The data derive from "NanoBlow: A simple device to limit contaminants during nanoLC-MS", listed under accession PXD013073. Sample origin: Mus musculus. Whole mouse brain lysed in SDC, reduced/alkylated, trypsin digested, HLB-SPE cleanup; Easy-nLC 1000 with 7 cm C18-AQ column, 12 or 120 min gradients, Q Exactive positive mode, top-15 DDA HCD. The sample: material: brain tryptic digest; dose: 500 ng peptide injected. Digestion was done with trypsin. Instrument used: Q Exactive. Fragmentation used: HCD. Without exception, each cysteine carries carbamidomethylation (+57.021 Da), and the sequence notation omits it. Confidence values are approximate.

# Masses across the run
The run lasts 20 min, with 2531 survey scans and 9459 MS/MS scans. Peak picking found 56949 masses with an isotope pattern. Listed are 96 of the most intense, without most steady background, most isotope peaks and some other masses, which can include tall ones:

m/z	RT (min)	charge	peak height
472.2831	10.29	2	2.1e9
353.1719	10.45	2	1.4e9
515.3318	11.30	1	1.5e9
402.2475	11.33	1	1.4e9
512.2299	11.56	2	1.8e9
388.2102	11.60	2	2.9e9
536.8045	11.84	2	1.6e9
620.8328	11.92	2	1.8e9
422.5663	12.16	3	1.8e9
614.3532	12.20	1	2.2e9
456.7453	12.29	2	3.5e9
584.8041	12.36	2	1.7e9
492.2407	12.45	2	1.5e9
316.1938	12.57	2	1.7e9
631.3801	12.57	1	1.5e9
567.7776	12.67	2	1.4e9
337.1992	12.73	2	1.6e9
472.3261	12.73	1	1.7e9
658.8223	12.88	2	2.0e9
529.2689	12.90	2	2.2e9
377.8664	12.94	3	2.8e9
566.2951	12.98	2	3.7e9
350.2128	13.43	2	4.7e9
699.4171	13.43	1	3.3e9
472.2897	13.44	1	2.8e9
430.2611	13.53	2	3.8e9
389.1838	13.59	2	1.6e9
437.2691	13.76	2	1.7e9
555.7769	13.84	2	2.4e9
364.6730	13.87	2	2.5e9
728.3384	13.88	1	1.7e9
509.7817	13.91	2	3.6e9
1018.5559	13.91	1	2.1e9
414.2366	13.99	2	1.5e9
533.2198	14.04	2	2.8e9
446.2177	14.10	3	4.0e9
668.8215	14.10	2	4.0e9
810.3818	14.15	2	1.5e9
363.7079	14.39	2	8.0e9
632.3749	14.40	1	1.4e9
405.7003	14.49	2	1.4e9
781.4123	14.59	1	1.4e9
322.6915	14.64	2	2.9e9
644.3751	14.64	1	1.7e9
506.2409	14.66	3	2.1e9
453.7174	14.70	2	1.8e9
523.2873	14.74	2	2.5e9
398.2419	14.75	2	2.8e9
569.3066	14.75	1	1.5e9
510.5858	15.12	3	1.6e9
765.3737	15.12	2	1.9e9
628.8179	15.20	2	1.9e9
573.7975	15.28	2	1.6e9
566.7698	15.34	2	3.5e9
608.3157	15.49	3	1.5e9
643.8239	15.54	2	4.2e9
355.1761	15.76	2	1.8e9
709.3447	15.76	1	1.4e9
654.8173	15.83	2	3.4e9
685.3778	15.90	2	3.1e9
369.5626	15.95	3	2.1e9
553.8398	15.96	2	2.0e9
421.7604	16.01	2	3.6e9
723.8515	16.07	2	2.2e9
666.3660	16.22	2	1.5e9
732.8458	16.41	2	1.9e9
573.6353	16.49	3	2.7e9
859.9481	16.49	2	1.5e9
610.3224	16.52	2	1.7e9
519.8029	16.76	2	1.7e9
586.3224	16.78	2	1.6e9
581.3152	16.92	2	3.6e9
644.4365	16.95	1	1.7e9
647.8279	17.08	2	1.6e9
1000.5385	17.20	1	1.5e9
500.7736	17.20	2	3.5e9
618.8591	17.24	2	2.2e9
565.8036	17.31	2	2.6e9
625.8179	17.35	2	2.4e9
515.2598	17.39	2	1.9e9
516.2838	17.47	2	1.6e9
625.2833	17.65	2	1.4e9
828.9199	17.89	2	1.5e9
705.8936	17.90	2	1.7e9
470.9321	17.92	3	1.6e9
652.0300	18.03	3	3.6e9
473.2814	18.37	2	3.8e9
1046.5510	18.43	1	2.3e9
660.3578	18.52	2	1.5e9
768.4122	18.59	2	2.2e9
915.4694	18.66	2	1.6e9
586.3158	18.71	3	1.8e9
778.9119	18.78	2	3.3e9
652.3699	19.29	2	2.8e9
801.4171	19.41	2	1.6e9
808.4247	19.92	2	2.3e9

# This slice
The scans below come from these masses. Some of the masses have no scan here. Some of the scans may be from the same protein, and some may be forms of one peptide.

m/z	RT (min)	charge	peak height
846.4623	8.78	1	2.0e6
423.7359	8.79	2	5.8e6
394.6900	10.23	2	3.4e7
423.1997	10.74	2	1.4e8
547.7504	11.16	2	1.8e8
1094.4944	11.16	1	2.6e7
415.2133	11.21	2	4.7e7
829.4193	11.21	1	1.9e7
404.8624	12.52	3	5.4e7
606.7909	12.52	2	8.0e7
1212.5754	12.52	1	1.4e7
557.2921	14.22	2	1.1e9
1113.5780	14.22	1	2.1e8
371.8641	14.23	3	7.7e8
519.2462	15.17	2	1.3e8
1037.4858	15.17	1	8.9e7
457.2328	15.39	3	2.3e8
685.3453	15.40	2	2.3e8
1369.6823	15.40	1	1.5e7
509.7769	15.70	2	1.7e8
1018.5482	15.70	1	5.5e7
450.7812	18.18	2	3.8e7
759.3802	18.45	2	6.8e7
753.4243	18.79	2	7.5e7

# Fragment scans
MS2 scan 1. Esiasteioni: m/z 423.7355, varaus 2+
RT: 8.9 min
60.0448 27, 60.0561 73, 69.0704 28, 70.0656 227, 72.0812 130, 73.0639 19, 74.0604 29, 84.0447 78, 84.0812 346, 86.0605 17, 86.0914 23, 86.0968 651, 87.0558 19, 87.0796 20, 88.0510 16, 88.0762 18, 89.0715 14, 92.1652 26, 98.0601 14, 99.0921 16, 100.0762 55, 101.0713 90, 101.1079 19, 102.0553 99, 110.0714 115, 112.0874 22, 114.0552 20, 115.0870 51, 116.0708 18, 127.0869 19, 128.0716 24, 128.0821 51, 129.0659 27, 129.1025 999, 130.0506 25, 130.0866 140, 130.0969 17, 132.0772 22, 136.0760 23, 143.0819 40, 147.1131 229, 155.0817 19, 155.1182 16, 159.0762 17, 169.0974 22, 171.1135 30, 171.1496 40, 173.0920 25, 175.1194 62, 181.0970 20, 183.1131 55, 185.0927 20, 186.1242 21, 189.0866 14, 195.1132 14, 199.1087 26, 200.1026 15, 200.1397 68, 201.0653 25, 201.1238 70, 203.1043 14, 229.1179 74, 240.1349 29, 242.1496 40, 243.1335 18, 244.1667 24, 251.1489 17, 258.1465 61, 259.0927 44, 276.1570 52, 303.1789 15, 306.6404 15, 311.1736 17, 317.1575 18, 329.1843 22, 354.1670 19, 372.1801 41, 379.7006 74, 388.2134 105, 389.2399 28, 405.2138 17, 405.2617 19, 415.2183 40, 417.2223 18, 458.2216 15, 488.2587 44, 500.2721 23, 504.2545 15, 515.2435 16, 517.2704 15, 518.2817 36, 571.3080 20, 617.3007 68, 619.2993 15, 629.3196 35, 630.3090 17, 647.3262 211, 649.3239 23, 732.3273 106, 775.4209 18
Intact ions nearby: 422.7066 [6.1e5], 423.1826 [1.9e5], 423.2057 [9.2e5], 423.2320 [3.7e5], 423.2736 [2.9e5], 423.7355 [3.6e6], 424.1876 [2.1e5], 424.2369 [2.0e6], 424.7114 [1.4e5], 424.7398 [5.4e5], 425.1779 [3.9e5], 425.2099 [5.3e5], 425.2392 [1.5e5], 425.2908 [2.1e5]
Potential peptides:
1. AKEELEK - confident, 99%
Protein: MICOS complex subunit Mic60 (Immt, Q8CAQ8)
Annotated peaks: 84.0447: immonium E-H2O | 84.0812: immonium K-NH3 | 86.0968: immonium L/I | 101.1079: immonium K | 102.0553: immonium E | 129.1025: y1-H2O | 130.0866: y1-NH3 | 147.1131: y1 | 183.1131: b2-NH3 | 200.1397: b2 | 258.1465: y2-H2O | 276.1570: y2 | 311.1736: b3-H2O | 329.1843: b3 | 354.1670: int EEL-H2O | 372.1801: int EEL | 379.7006: y6-NH3++ | 388.2134: y6++ | 389.2399: y3 | 415.2183: precursor-NH3++ | 458.2216: b4 | 500.2721: y4-H2O | 518.2817: y4 | 571.3080: b5 | 629.3196: y5-H2O | 647.3262: y5 | 775.4209: y6
Probable second peptide in the scan: IDEANQR (2+), giving 175.1194: y1 | 229.1179: b2 | 303.1789: y2 | 417.2223: y3 | 488.2587: y4 | 617.3007: y5 | 732.3273: y6

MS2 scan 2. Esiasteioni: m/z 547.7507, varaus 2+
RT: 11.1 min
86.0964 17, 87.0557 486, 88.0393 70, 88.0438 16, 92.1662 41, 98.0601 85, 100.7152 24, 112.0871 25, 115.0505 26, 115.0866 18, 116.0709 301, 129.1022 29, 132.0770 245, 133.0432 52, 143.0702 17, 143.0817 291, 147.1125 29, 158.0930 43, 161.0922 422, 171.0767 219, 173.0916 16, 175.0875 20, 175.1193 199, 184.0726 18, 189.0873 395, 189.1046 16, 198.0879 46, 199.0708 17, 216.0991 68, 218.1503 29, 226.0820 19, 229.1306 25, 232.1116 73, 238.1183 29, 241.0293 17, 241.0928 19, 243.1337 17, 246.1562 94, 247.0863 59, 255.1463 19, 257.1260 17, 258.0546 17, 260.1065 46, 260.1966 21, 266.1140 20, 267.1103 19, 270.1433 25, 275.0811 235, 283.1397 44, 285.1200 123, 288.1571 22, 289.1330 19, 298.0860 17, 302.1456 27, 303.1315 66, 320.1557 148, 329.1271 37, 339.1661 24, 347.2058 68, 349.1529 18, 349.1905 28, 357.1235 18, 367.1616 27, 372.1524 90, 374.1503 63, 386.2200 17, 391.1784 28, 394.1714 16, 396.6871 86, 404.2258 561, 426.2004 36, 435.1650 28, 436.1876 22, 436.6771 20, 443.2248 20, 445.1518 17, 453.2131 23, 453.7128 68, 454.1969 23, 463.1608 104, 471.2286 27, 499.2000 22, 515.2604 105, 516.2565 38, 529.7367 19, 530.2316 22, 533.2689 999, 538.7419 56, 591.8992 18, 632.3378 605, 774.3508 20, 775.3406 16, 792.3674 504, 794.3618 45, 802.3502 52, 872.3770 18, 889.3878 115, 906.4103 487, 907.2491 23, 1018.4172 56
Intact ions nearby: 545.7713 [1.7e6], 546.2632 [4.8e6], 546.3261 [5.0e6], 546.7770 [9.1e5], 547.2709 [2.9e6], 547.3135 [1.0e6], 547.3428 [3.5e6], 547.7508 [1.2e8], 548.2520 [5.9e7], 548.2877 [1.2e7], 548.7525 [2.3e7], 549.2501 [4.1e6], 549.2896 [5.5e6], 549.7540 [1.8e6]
Potential peptides:
1. STNCVEGTAR - confident, 99%
Protein: Sodium/potassium-transporting ATPase subunit alpha-3 (Atp1a3, Q6PIC6) (or a close relative)
Annotated peaks: 87.0557: immonium N | 112.0871: immonium R-NH3 | 133.0432: immonium C(cam) | 158.0930: y1-NH3 | 161.0922: a2 | 171.0767: b2-H2O | 173.0916: int TA | 175.1193: y1 | 189.0873: b2 | 198.0879: int TN-H2O | 216.0991: int TN | 229.1306: y2-NH3 | 232.1116: int CV-CO | 246.1562: y2 | 247.0863: int NC-CO | 260.1065: int CV | 275.0811: int NC | 285.1200: b3-H2O | 303.1315: b3 | 347.2058: y3 | 374.1503: int NCV | 396.6871: y7++ | 404.2258: y4 | 435.1650: a4 | 445.1518: b4-H2O | 453.7128: y8++ | 463.1608: b4 | 515.2604: y5-H2O | 533.2689: y5 | 538.7419: precursor-H2O++ | 632.3378: y6 | 774.3508: y7-H2O | 775.3406: y7-NH3 | 792.3674: y7 | 889.3878: y8-NH3 | 906.4103: y8

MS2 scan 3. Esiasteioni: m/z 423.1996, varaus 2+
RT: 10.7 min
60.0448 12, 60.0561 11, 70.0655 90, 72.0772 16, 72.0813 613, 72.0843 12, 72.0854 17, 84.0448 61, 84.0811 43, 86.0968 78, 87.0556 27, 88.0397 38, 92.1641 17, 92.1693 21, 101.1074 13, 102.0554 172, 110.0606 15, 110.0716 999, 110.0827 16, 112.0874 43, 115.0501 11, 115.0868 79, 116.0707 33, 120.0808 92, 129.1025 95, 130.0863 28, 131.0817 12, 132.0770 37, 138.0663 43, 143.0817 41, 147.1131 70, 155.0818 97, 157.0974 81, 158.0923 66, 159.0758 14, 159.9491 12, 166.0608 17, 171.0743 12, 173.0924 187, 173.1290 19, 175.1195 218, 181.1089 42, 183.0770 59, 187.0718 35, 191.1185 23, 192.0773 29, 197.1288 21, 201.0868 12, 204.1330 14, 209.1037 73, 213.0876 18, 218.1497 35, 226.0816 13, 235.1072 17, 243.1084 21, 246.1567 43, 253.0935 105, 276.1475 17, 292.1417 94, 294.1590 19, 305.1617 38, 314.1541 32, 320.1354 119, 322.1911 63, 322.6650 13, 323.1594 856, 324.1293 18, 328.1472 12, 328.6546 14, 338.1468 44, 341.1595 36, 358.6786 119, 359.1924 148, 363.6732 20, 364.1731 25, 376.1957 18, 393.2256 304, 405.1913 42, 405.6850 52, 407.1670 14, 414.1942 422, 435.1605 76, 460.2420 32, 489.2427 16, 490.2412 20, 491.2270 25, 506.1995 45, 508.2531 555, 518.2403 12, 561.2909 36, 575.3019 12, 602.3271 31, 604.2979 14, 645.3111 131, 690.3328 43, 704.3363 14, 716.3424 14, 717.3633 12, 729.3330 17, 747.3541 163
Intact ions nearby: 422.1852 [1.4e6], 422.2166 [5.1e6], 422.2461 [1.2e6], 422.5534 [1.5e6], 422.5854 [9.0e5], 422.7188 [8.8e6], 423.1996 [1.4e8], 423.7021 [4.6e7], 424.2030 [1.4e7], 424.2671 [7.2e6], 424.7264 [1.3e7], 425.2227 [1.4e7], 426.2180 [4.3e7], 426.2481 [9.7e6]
Potential peptides:
1. EAHDAFR - confident, 99%
Protein: Spectrin alpha chain, non-erythrocytic 1 (Sptan1, P16546)
Annotated peaks: 84.0448: immonium E-H2O | 88.0397: immonium D | 102.0554: a1 | 110.0716: immonium H | 112.0874: immonium R-NH3 | 120.0808: immonium F | 158.0923: y1-NH3 | 159.0758: int DA-CO | 173.0924: a2 | 175.1195: y1 | 181.1089: int AH-CO | 183.0770: b2-H2O | 187.0718: int DA | 201.0868: b2 | 209.1037: int AH | 253.0935: int HD | 305.1617: y2-NH3 | 314.1541: y5-H2O++ | 320.1354: b3-H2O | 322.1911: y2 | 323.1594: y5++ | 324.1293: int AHD | 338.1468: b3 | 358.6786: y6++ | 376.1957: y3-NH3 | 393.2256: y3 | 414.1942: precursor-H2O++ | 435.1605: b4-H2O | 490.2412: y4-H2O | 491.2270: y4-NH3 | 506.1995: b5-H2O | 508.2531: y4 | 645.3111: y5 | 716.3424: y6

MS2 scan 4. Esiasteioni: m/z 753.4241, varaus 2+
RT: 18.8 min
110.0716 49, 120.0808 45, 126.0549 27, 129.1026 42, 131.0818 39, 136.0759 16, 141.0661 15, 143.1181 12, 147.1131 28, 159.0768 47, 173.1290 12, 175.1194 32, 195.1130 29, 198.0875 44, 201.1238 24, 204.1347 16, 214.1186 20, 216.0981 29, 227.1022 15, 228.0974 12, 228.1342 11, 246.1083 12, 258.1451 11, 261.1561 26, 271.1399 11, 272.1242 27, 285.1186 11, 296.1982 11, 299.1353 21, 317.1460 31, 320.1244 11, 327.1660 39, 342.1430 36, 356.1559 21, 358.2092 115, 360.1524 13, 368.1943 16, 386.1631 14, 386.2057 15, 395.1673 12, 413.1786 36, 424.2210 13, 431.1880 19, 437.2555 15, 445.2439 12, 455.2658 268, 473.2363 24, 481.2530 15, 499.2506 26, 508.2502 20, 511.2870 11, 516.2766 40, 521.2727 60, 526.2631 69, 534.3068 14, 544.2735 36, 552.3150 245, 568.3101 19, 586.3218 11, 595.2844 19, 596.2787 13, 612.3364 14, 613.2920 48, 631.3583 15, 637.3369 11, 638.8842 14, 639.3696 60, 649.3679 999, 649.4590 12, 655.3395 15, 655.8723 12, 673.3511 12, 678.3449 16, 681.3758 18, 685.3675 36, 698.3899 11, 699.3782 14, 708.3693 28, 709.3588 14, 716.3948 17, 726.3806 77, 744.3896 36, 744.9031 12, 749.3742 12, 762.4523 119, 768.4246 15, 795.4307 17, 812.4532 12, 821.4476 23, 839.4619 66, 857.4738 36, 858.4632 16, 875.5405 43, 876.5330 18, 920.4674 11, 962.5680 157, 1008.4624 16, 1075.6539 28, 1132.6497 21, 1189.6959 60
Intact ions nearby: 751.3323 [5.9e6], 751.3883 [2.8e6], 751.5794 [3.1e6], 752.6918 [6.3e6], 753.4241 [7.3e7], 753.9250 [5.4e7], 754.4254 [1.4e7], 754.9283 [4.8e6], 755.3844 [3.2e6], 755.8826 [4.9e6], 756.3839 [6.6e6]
Potential peptides:
1. ASGTGGLSLLPPPPGGK - confident, 99%
Protein: Adaptin ear-binding coat-associated protein 1 (Necap1, Q9CR95)
Annotated peaks: 129.1026: y1-H2O | 131.0818: a2 | 141.0661: b2-H2O | 147.1131: y1 | 159.0768: b2 | 173.1290: int LS-CO | 195.1130: int PP | 198.0875: b3-H2O | 201.1238: int LS | 204.1347: y2 | 216.0981: b3 | 228.0974: int SGT-H2O | 228.1342: int GGL | 246.1083: int SGT | 258.1451: int GLS | 261.1561: y3 | 299.1353: b4-H2O | 317.1460: b4 | 356.1559: b5-H2O | 358.2092: y4 | 413.1786: b6-H2O | 431.1880: b6 | 455.2658: y5 | 516.2766: a7 | 526.2631: b7-H2O | 544.2735: b7 | 552.3150: y6 | 613.2920: b8-H2O | 649.3679: y7 | 716.3948: a9 | 726.3806: b9-H2O | 744.3896: b9 | 744.9031: precursor-NH3++ | 762.4523: y8 | 839.4619: b10-H2O | 857.4738: b10 | 875.5405: y9 | 962.5680: y10 | 1075.6539: y11 | 1189.6959: y13

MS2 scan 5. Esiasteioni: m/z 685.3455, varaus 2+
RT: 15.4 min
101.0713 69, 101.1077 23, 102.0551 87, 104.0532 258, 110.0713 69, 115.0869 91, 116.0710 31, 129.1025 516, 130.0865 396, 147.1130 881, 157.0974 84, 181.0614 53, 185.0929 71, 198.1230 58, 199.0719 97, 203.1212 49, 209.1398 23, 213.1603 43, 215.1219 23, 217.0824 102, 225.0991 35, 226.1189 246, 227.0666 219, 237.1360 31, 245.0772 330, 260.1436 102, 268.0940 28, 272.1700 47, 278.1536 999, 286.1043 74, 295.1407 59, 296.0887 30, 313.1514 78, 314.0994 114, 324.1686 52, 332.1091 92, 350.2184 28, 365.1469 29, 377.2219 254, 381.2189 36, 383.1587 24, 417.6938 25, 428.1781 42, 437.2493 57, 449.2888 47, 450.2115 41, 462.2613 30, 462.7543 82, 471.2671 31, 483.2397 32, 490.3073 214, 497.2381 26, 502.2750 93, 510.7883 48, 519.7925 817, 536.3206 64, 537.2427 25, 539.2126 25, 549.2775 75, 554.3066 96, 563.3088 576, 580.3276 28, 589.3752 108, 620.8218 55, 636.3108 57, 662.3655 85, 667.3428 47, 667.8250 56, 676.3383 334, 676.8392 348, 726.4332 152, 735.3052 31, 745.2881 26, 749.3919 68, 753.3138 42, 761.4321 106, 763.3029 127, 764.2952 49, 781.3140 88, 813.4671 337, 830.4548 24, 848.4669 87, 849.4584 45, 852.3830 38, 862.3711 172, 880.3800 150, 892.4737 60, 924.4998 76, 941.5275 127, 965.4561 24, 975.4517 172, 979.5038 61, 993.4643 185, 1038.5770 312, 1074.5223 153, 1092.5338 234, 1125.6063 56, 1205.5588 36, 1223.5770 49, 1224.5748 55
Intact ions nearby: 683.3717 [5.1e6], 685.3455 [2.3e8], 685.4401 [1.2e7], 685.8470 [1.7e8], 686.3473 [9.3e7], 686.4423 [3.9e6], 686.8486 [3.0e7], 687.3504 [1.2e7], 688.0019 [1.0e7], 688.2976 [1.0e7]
Potential peptides:
1. EDSPQSHVLVMK - confident, 99%
Protein: Sodium/potassium-transporting ATPase subunit alpha-2 (Atp1a2, Q6PIE5)
Annotated peaks: 101.0713: immonium Q | 101.1077: immonium K | 102.0551: a1 | 104.0532: immonium M | 110.0713: immonium H | 129.1025: y1-H2O | 130.0865: y1-NH3 | 147.1130: y1 | 157.0974: int SP-CO | 185.0929: int SP | 198.1230: int PQ-CO | 209.1398: int HV-CO | 213.1603: int VL | 217.0824: a2 | 225.0991: int SH | 226.1189: int PQ | 227.0666: b2-H2O | 237.1360: int HV | 245.0772: b2 | 260.1436: y2-H2O | 278.1536: y2 | 295.1407: int SPQ-H2O | 313.1514: int SPQ | 314.0994: b3-H2O | 324.1686: int SHV | 332.1091: b3 | 350.2184: int HVL | 377.2219: y3 | 428.1781: int DSPQ | 437.2493: int SHVL | 449.2888: int HVLV | 450.2115: int PQSH | 462.2613: y8-H2O++ | 462.7543: y8-NH3++ | 471.2671: y8++ | 490.3073: y4 | 497.2381: b9++ | 510.7883: y9-H2O++ | 519.7925: y9++ | 539.2126: b5-H2O | 549.2775: int PQSHV | 554.3066: y10-H2O++ | 563.3088: y10++ | 589.3752: y5 | 620.8218: y11++ | 662.3655: int PQSHVL | 676.3383: precursor-H2O++ | 676.8392: precursor-H2O++ isotope | 726.4332: y6 | 753.3138: a7 | 763.3029: b7-H2O | 781.3140: b7 | 813.4671: y7 | 852.3830: a8 | 862.3711: b8-H2O | 880.3800: b8 | 924.4998: y8-NH3 | 941.5275: y8 | 975.4517: b9-H2O | 993.4643: b9 | 1038.5770: y9 | 1074.5223: b10-H2O | 1092.5338: b10 | 1125.6063: y10 | 1205.5588: b11-H2O | 1223.5770: b11 | 1224.5748: b11 isotope

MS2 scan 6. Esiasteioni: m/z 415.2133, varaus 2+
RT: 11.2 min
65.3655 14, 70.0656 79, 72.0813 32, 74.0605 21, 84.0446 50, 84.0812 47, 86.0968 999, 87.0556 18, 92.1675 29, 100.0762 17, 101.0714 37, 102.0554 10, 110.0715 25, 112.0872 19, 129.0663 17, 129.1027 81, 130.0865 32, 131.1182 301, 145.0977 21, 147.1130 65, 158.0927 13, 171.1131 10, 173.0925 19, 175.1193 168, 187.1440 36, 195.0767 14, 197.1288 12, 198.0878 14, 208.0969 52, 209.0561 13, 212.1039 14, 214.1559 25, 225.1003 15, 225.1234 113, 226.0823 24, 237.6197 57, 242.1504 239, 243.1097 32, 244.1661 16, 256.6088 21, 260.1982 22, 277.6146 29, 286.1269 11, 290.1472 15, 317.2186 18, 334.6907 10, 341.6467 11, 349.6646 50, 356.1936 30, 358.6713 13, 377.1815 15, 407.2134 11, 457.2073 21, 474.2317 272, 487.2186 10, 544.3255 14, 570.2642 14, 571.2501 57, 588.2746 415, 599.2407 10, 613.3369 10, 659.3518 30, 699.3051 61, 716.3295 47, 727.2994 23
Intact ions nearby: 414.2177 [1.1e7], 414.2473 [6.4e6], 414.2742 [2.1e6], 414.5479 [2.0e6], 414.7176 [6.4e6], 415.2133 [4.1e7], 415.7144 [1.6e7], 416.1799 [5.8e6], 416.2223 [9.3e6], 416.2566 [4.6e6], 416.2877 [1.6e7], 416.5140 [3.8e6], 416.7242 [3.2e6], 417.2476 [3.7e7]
Potential peptides:
1. LQNPSDR - confident, 99%
Protein: Vesicle-associated membrane protein-associated protein A (Vapa, Q9WV55)
Annotated peaks: 70.0656: immonium P | 84.0446: immonium Q-NH3 | 86.0968: immonium L/I | 87.0556: immonium N | 101.0714: immonium Q | 112.0872: immonium R-NH3 | 158.0927: y1-NH3 | 175.1193: y1 | 212.1039: int NP | 214.1559: a2 | 225.1234: b2-NH3 | 237.6197: y4++ | 242.1504: b2 | 243.1097: int QN | 286.1269: y5-NH3++ | 290.1472: y2 | 349.6646: y6-H2O++ | 356.1936: b3 | 358.6713: y6++ | 377.1815: y3 | 457.2073: y4-NH3 | 474.2317: y4 | 570.2642: y5-H2O | 571.2501: y5-NH3 | 588.2746: y5 | 699.3051: y6-NH3 | 716.3295: y6

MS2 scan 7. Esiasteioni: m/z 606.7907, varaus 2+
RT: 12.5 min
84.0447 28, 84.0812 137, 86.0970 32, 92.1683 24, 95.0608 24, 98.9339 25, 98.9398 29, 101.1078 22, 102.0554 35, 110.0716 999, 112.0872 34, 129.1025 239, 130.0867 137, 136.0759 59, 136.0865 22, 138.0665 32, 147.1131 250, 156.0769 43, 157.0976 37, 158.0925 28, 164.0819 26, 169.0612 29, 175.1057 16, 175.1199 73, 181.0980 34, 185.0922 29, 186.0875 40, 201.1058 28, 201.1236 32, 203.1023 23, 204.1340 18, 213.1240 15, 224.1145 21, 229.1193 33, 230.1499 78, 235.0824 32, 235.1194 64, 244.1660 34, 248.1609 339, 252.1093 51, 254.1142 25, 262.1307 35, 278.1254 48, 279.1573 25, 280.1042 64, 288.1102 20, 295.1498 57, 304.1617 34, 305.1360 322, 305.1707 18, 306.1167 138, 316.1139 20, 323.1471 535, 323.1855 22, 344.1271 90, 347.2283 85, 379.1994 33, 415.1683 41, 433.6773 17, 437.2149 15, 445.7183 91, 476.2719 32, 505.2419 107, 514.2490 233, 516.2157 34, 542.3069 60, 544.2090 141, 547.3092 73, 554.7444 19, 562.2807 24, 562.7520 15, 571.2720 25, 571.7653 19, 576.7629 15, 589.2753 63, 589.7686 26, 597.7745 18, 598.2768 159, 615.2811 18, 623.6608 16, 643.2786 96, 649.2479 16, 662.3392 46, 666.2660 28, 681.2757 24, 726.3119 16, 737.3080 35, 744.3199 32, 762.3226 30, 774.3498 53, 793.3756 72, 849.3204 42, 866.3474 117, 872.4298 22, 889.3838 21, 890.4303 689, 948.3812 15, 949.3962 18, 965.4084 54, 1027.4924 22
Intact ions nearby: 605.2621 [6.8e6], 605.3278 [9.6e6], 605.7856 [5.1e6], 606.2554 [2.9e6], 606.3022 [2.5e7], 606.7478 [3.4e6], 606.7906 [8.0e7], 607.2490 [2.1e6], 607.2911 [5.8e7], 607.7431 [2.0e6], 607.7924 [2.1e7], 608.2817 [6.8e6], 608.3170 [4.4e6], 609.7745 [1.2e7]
Potential peptides:
1. ANHPMDAEVTK - confident, 99%
Protein: AP-2 complex subunit alpha-1 (Ap2a1, P17426)
Annotated peaks: 84.0447: immonium E-H2O | 84.0812: immonium K-NH3 | 101.1078: immonium K | 102.0554: immonium E | 110.0716: immonium H | 129.1025: y1-H2O | 130.0867: y1-NH3 | 147.1131: y1 | 158.0925: a2 | 169.0612: b2-NH3 | 186.0875: b2 | 201.1236: int VT | 224.1145: int NH-CO | 229.1193: int EV | 230.1499: y2-H2O | 235.1194: int HP | 248.1609: y2 | 252.1093: int NH | 295.1498: a3 | 305.1360: b3-H2O | 306.1167: b3-NH3 | 316.1139: int DAE | 323.1471: b3 | 344.1271: int PMD | 347.2283: y3 | 415.1683: int PMDA | 433.6773: b8++ | 445.7183: y8++ | 476.2719: y4 | 505.2419: y9-H2O++ | 514.2490: y9++ | 544.2090: int PMDAE | 547.3092: y5 | 562.7520: y10-NH3++ | 571.2720: y10++ | 598.2768: precursor-NH3++ | 643.2786: int PMDAEV | 662.3392: y6 | 666.2660: b6 | 737.3080: b7 | 793.3756: y7 | 849.3204: b8-NH3 | 866.3474: b8 | 890.4303: y8 | 948.3812: b9-NH3 | 965.4084: b9 | 1027.4924: y9

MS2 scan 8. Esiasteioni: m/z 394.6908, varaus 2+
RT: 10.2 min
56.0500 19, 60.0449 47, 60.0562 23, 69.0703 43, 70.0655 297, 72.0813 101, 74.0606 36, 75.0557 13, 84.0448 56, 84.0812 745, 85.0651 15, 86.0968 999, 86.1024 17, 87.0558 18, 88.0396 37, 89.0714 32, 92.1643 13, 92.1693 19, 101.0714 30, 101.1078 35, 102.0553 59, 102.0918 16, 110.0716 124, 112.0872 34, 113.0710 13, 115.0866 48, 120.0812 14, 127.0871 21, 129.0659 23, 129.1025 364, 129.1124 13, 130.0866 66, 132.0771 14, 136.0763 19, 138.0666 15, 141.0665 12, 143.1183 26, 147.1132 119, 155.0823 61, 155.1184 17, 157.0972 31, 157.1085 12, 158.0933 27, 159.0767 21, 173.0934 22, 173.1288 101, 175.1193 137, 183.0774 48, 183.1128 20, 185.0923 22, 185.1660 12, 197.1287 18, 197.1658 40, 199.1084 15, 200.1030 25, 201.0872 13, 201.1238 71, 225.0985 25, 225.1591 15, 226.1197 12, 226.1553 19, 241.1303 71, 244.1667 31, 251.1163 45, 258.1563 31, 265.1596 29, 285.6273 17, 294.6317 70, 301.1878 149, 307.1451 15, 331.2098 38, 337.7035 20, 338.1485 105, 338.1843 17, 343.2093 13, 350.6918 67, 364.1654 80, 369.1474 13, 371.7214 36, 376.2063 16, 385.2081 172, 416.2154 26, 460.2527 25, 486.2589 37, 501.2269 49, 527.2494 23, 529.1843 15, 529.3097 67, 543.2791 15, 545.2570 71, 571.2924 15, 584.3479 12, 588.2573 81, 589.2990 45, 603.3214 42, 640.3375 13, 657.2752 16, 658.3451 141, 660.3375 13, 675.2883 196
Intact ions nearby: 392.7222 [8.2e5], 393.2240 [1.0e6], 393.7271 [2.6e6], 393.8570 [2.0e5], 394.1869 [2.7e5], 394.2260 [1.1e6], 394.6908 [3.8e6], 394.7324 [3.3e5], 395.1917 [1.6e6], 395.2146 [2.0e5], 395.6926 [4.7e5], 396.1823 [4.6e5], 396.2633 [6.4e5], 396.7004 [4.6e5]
Potential peptides:
1. ISSHGCK - confident, 99%
Protein: Sodium/potassium-transporting ATPase subunit alpha-2 (Atp1a2, Q6PIE5)
Annotated peaks: 60.0449: immonium S | 84.0812: immonium K-NH3 | 86.0968: immonium L/I | 101.1078: immonium K | 110.0716: immonium H | 129.1025: y1-H2O | 130.0866: y1-NH3 | 147.1132: y1 | 173.1288: a2 | 183.1128: b2-H2O | 201.1238: b2 | 251.1163: y4++ | 285.6273: y5-H2O++ | 294.6317: y5++ | 307.1451: y2 | 338.1485: y6++ | 364.1654: y3 | 501.2269: y4 | 588.2573: y5 | 657.2752: y6-H2O | 675.2883: y6

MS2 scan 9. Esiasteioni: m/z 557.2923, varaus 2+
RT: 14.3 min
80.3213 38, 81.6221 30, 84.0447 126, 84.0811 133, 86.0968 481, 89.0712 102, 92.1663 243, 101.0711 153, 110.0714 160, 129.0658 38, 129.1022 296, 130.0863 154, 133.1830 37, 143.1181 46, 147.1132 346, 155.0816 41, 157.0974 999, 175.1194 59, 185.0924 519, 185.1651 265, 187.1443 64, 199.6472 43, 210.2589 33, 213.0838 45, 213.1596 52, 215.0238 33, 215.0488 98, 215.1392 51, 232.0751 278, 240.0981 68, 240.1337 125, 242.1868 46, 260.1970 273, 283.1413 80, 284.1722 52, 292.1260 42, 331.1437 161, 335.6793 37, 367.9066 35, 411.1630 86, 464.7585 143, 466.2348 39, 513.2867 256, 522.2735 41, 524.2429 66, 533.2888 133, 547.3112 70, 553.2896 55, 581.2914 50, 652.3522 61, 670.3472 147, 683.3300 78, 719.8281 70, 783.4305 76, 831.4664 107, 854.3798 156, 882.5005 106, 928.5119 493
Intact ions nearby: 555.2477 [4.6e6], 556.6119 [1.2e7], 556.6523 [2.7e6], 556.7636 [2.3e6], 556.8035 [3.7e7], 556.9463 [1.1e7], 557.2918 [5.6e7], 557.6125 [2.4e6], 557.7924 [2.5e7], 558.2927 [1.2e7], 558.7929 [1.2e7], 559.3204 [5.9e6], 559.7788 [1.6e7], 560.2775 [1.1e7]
Potential peptides:
1. ACVIHGTDLK - confident, 99%
Protein: Sodium/potassium-transporting ATPase subunit alpha-3 (Atp1a3, Q6PIC6)
Annotated peaks: 84.0811: immonium K-NH3 | 86.0968: immonium L/I | 110.0714: immonium H | 129.1022: y1-H2O | 130.0863: y1-NH3 | 147.1132: y1 | 232.0751: b2 | 242.1868: y2-H2O | 260.1970: y2 | 331.1437: b3 | 335.6793: y6++ | 411.1630: int HGTD | 533.2888: y5 | 553.2896: a5 | 581.2914: b5 | 652.3522: y6-H2O | 670.3472: y6 | 783.4305: y7 | 854.3798: b8 | 882.5005: y8

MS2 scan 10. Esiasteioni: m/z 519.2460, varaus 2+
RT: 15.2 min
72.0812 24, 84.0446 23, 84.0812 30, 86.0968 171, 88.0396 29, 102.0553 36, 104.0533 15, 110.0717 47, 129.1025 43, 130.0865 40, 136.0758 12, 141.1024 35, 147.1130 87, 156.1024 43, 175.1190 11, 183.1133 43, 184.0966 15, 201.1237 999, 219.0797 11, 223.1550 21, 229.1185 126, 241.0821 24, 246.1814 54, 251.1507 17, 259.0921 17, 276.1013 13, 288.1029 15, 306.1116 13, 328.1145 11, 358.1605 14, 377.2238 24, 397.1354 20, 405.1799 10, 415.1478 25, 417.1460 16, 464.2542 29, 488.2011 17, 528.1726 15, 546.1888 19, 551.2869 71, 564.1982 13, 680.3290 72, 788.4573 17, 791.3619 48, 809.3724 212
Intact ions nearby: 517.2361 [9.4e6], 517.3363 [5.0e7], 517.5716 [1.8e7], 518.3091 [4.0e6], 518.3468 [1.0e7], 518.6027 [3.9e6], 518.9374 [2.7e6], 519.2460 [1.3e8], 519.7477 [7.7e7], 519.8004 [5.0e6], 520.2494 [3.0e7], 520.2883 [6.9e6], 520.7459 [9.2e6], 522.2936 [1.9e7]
Potential peptides:
1. DIEESSMVK - confident, 99%
Protein: Neurofilament medium polypeptide (Nefm, P08553)
Annotated peaks: 72.0812: immonium V | 84.0446: immonium E-H2O | 84.0812: immonium K-NH3 | 86.0968: immonium L/I | 88.0396: a1 | 102.0553: immonium E | 104.0533: immonium M | 129.1025: y1-H2O | 130.0865: y1-NH3 | 147.1130: y1 | 201.1237: a2 | 219.0797: int SM | 229.1185: b2 | 241.0821: int EE-H2O | 246.1814: y2 | 259.0921: int EE | 288.1029: int SSM-H2O | 306.1116: int SSM | 358.1605: b3 | 377.2238: y3 | 405.1799: int SSMV | 464.2542: y4 | 551.2869: y5 | 680.3290: y6 | 791.3619: y7-H2O | 809.3724: y7

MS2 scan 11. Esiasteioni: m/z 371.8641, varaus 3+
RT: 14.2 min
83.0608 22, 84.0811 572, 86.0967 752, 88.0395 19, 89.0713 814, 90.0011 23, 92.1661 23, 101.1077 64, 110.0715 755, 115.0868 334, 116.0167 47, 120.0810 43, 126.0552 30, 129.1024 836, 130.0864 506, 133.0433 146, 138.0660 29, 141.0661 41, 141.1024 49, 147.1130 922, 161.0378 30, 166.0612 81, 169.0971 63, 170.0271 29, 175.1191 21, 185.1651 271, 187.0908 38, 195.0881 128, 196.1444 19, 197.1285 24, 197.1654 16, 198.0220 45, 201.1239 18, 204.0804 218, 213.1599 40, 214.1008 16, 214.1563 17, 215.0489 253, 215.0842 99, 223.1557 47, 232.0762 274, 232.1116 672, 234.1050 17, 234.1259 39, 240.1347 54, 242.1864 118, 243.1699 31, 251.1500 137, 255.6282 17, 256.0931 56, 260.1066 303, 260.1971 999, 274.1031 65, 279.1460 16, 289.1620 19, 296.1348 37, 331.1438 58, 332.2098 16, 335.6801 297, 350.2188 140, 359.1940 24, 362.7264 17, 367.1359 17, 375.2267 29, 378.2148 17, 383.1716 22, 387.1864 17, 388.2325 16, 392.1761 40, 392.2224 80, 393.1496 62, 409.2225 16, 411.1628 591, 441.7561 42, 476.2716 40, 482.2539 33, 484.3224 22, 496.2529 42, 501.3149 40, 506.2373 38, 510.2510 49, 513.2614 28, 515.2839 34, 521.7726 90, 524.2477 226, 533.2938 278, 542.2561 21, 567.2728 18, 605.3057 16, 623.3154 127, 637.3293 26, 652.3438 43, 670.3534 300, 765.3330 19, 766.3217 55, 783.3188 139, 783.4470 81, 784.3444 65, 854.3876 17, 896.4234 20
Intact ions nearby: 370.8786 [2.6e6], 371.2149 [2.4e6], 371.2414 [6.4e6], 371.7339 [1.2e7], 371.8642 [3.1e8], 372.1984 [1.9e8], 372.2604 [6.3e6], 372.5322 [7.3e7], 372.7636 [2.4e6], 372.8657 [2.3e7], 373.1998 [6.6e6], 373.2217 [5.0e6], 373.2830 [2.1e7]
Same neutral mass as scan 9, at another charge and at about the same time. The peaks in common include scan 9's b2, b3, b8, y1, y2, y5, y6 and y6++.
Potential peptides:
1. ACVIHGTDLK - confident, 99%
Protein: Sodium/potassium-transporting ATPase subunit alpha-3 (Atp1a3, Q6PIC6)
Annotated peaks: 84.0811: immonium K-NH3 | 86.0967: immonium L/I | 88.0395: immonium D | 101.1077: immonium K | 110.0715: immonium H | 129.1024: y1-H2O | 130.0864: y1-NH3 | 133.0433: immonium C(cam) | 147.1130: y1 | 185.1651: int VI-CO | 195.0881: int HG | 204.0804: a2 | 213.1599: int VI | 223.1557: int IH-CO | 232.0762: b2 | 232.1116: int CV-CO | 242.1864: y2-H2O | 243.1699: y2-NH3 | 251.1500: int IH | 256.0931: int GTD-H2O | 260.1066: int CV | 260.1971: y2 | 274.1031: int GTD | 296.1348: int HGT | 331.1438: b3 | 335.6801: y6++ | 350.2188: int VIH | 375.2267: y3 | 387.1864: int GTDL | 392.2224: y7++ | 409.2225: int IHGT | 411.1628: int HGTD | 441.7561: y8++ | 476.2716: y4 | 510.2510: int CVIH | 513.2614: y9-NH3++ | 515.2839: y5-H2O | 521.7726: y9++ | 533.2938: y5 | 652.3438: y6-H2O | 670.3534: y6 | 854.3876: b8

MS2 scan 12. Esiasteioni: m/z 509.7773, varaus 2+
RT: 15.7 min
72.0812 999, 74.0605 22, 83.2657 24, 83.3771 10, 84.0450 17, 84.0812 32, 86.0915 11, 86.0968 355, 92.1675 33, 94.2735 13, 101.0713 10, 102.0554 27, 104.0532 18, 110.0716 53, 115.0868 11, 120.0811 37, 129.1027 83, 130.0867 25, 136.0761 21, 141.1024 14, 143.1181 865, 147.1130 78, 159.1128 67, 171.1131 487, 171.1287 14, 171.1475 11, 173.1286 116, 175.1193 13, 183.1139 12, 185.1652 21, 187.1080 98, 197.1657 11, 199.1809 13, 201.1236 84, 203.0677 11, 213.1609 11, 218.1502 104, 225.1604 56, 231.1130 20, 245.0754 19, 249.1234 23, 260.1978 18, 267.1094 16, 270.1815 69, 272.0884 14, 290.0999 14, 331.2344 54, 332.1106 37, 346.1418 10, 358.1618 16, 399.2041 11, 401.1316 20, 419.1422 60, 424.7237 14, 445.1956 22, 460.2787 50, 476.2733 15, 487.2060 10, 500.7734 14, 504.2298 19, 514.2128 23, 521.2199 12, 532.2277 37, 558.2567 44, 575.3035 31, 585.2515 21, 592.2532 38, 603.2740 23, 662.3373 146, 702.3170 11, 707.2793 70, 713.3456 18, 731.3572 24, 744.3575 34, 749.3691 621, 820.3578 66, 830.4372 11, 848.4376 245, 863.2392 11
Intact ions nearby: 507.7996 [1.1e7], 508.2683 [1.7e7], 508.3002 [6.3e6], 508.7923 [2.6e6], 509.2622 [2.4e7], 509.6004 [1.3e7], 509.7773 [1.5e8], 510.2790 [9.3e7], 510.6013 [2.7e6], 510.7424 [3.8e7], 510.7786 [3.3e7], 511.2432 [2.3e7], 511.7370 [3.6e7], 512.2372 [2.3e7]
Potential peptides:
1. GLVSSDELAK - confident, 99%
Protein: Spectrin alpha chain, non-erythrocytic 1 (Sptan1, P16546)
Annotated peaks: 72.0812: immonium V | 84.0450: immonium E-H2O | 84.0812: immonium K-NH3 | 86.0968: immonium L/I | 102.0554: immonium E | 129.1027: y1-H2O | 130.0867: y1-NH3 | 143.1181: a2 | 147.1130: y1 | 159.1128: int VS-CO | 171.1131: b2 | 185.1652: int LV-CO | 187.1080: int VS | 201.1236: y2-NH3 | 203.0677: int SD | 213.1609: int LV | 218.1502: y2 | 245.0754: int DE | 270.1815: b3 | 272.0884: int SSD-H2O | 290.0999: int SSD | 331.2344: y3 | 332.1106: int SDE | 358.1618: int DEL | 419.1422: int SSDE | 424.7237: y8++ | 445.1956: int SDEL | 460.2787: y4 | 500.7734: precursor-H2O++ | 575.3035: y5 | 662.3373: y6 | 731.3572: y7-H2O | 749.3691: y7 | 848.4376: y8

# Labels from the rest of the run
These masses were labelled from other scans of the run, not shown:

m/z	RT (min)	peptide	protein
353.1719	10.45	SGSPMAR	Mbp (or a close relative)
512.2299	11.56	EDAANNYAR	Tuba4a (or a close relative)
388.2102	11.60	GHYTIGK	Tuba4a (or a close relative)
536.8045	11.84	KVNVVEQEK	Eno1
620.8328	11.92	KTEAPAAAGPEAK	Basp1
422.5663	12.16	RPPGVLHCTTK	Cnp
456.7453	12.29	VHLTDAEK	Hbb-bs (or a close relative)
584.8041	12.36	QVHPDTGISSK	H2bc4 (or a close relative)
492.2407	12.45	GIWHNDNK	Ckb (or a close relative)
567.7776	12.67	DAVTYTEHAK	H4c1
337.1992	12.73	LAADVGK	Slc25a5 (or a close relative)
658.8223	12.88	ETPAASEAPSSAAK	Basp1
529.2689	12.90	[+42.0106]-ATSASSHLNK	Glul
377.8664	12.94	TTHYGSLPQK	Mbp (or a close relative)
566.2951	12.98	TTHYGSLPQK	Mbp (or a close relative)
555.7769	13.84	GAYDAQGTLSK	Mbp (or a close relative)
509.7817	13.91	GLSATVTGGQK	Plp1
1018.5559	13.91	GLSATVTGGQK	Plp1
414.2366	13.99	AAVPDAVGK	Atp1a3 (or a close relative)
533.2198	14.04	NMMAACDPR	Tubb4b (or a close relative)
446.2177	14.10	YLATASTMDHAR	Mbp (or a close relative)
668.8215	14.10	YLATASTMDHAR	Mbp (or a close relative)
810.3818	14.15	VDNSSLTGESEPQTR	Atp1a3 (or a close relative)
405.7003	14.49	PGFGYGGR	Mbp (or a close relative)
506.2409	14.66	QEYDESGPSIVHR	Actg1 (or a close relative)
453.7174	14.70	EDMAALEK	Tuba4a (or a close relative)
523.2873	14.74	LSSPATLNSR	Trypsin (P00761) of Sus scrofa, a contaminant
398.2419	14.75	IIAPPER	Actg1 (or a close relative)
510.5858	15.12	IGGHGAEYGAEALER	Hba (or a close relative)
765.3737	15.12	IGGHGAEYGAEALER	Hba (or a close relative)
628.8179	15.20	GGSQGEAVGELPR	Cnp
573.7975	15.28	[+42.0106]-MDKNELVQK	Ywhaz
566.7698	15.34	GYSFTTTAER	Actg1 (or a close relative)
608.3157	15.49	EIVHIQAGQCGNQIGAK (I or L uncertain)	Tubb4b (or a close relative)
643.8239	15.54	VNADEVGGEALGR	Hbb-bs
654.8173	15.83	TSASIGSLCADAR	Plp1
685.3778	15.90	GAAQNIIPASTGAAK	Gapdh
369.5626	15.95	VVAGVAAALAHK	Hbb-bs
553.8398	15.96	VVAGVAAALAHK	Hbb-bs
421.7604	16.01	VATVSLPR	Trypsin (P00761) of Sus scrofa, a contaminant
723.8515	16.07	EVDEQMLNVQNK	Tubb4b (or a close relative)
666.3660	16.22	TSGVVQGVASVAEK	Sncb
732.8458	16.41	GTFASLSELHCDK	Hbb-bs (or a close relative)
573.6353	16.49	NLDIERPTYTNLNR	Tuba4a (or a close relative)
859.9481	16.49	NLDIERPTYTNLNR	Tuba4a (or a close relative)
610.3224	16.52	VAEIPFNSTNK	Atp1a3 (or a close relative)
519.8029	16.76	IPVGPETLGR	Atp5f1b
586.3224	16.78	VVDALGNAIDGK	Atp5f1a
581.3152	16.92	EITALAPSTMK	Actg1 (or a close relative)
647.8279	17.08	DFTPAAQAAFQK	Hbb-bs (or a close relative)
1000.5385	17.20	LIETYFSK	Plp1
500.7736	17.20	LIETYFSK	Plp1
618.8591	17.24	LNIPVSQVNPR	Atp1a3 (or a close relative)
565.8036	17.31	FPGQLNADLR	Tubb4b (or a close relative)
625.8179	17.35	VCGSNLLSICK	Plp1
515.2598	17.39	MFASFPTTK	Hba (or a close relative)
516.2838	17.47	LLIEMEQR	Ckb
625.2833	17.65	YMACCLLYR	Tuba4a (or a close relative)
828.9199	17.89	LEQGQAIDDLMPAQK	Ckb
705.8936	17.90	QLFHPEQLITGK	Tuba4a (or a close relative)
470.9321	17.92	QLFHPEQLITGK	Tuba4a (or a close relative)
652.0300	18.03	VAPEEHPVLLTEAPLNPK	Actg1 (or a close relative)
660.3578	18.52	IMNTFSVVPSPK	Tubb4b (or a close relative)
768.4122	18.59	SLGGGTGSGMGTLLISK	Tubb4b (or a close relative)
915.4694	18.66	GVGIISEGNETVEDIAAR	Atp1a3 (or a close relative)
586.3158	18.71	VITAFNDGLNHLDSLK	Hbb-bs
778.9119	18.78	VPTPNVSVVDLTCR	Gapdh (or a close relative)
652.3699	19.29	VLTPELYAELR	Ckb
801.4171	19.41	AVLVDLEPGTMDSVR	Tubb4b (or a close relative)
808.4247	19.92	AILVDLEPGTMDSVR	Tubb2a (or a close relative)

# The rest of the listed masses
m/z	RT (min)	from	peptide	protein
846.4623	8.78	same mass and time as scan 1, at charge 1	AKEELEK	Immt
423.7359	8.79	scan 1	AKEELEK	Immt
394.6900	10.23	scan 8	ISSHGCK	Atp1a2
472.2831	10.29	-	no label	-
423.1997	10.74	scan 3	EAHDAFR	Sptan1
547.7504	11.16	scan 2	STNCVEGTAR	Atp1a3 (or a close relative)
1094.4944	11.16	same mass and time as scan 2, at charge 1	STNCVEGTAR	Atp1a3 (or a close relative)
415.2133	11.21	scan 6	LQNPSDR	Vapa
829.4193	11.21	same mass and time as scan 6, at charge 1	LQNPSDR	Vapa
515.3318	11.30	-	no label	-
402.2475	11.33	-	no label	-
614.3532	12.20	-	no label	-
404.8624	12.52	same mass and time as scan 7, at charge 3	ANHPMDAEVTK	Ap2a1
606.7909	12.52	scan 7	ANHPMDAEVTK	Ap2a1
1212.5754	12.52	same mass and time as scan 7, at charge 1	ANHPMDAEVTK	Ap2a1
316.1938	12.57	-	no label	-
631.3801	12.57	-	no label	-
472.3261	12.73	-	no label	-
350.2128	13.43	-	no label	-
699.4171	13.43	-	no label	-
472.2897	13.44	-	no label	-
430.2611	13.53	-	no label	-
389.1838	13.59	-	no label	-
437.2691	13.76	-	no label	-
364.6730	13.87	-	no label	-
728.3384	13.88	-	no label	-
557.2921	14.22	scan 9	ACVIHGTDLK	Atp1a3
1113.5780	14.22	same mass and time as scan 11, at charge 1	ACVIHGTDLK	Atp1a3
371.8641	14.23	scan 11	ACVIHGTDLK	Atp1a3
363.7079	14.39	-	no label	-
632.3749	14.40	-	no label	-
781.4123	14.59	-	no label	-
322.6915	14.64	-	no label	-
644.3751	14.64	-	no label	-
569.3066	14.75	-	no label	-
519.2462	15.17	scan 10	DIEESSMVK	Nefm
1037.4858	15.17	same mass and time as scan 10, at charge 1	DIEESSMVK	Nefm
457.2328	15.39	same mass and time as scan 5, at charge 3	EDSPQSHVLVMK	Atp1a2
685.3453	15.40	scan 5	EDSPQSHVLVMK	Atp1a2
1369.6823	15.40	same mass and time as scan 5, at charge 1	EDSPQSHVLVMK	Atp1a2
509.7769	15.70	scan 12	GLVSSDELAK	Sptan1
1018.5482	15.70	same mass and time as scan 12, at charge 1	GLVSSDELAK	Sptan1
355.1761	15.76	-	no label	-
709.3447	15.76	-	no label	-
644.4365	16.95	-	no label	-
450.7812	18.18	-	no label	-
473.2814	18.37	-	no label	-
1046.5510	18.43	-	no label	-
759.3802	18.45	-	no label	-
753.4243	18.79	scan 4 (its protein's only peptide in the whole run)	ASGTGGLSLLPPPPGGK	Necap1 (rests on one peptide)

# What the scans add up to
- Scans 2, 9 and 11: 2 peptides of Sodium/potassium-transporting ATPase subunit alpha-3 (Atp1a3, Q6PIC6). These scans cover residues 236-245 and 652-661 of its 1013 residues. 1 of the peptides could also come from a close relative.
- Scans 3 and 12: 2 peptides of Spectrin alpha chain, non-erythrocytic 1 (Sptan1, P16546). These scans cover residues 1360-1369 and 2131-2137 of its 2472 residues.
- Scans 5 and 8: 2 peptides of Sodium/potassium-transporting ATPase subunit alpha-2 (Atp1a2, Q6PIE5). These scans cover residues 204-210 and 494-505 of its 1020 residues.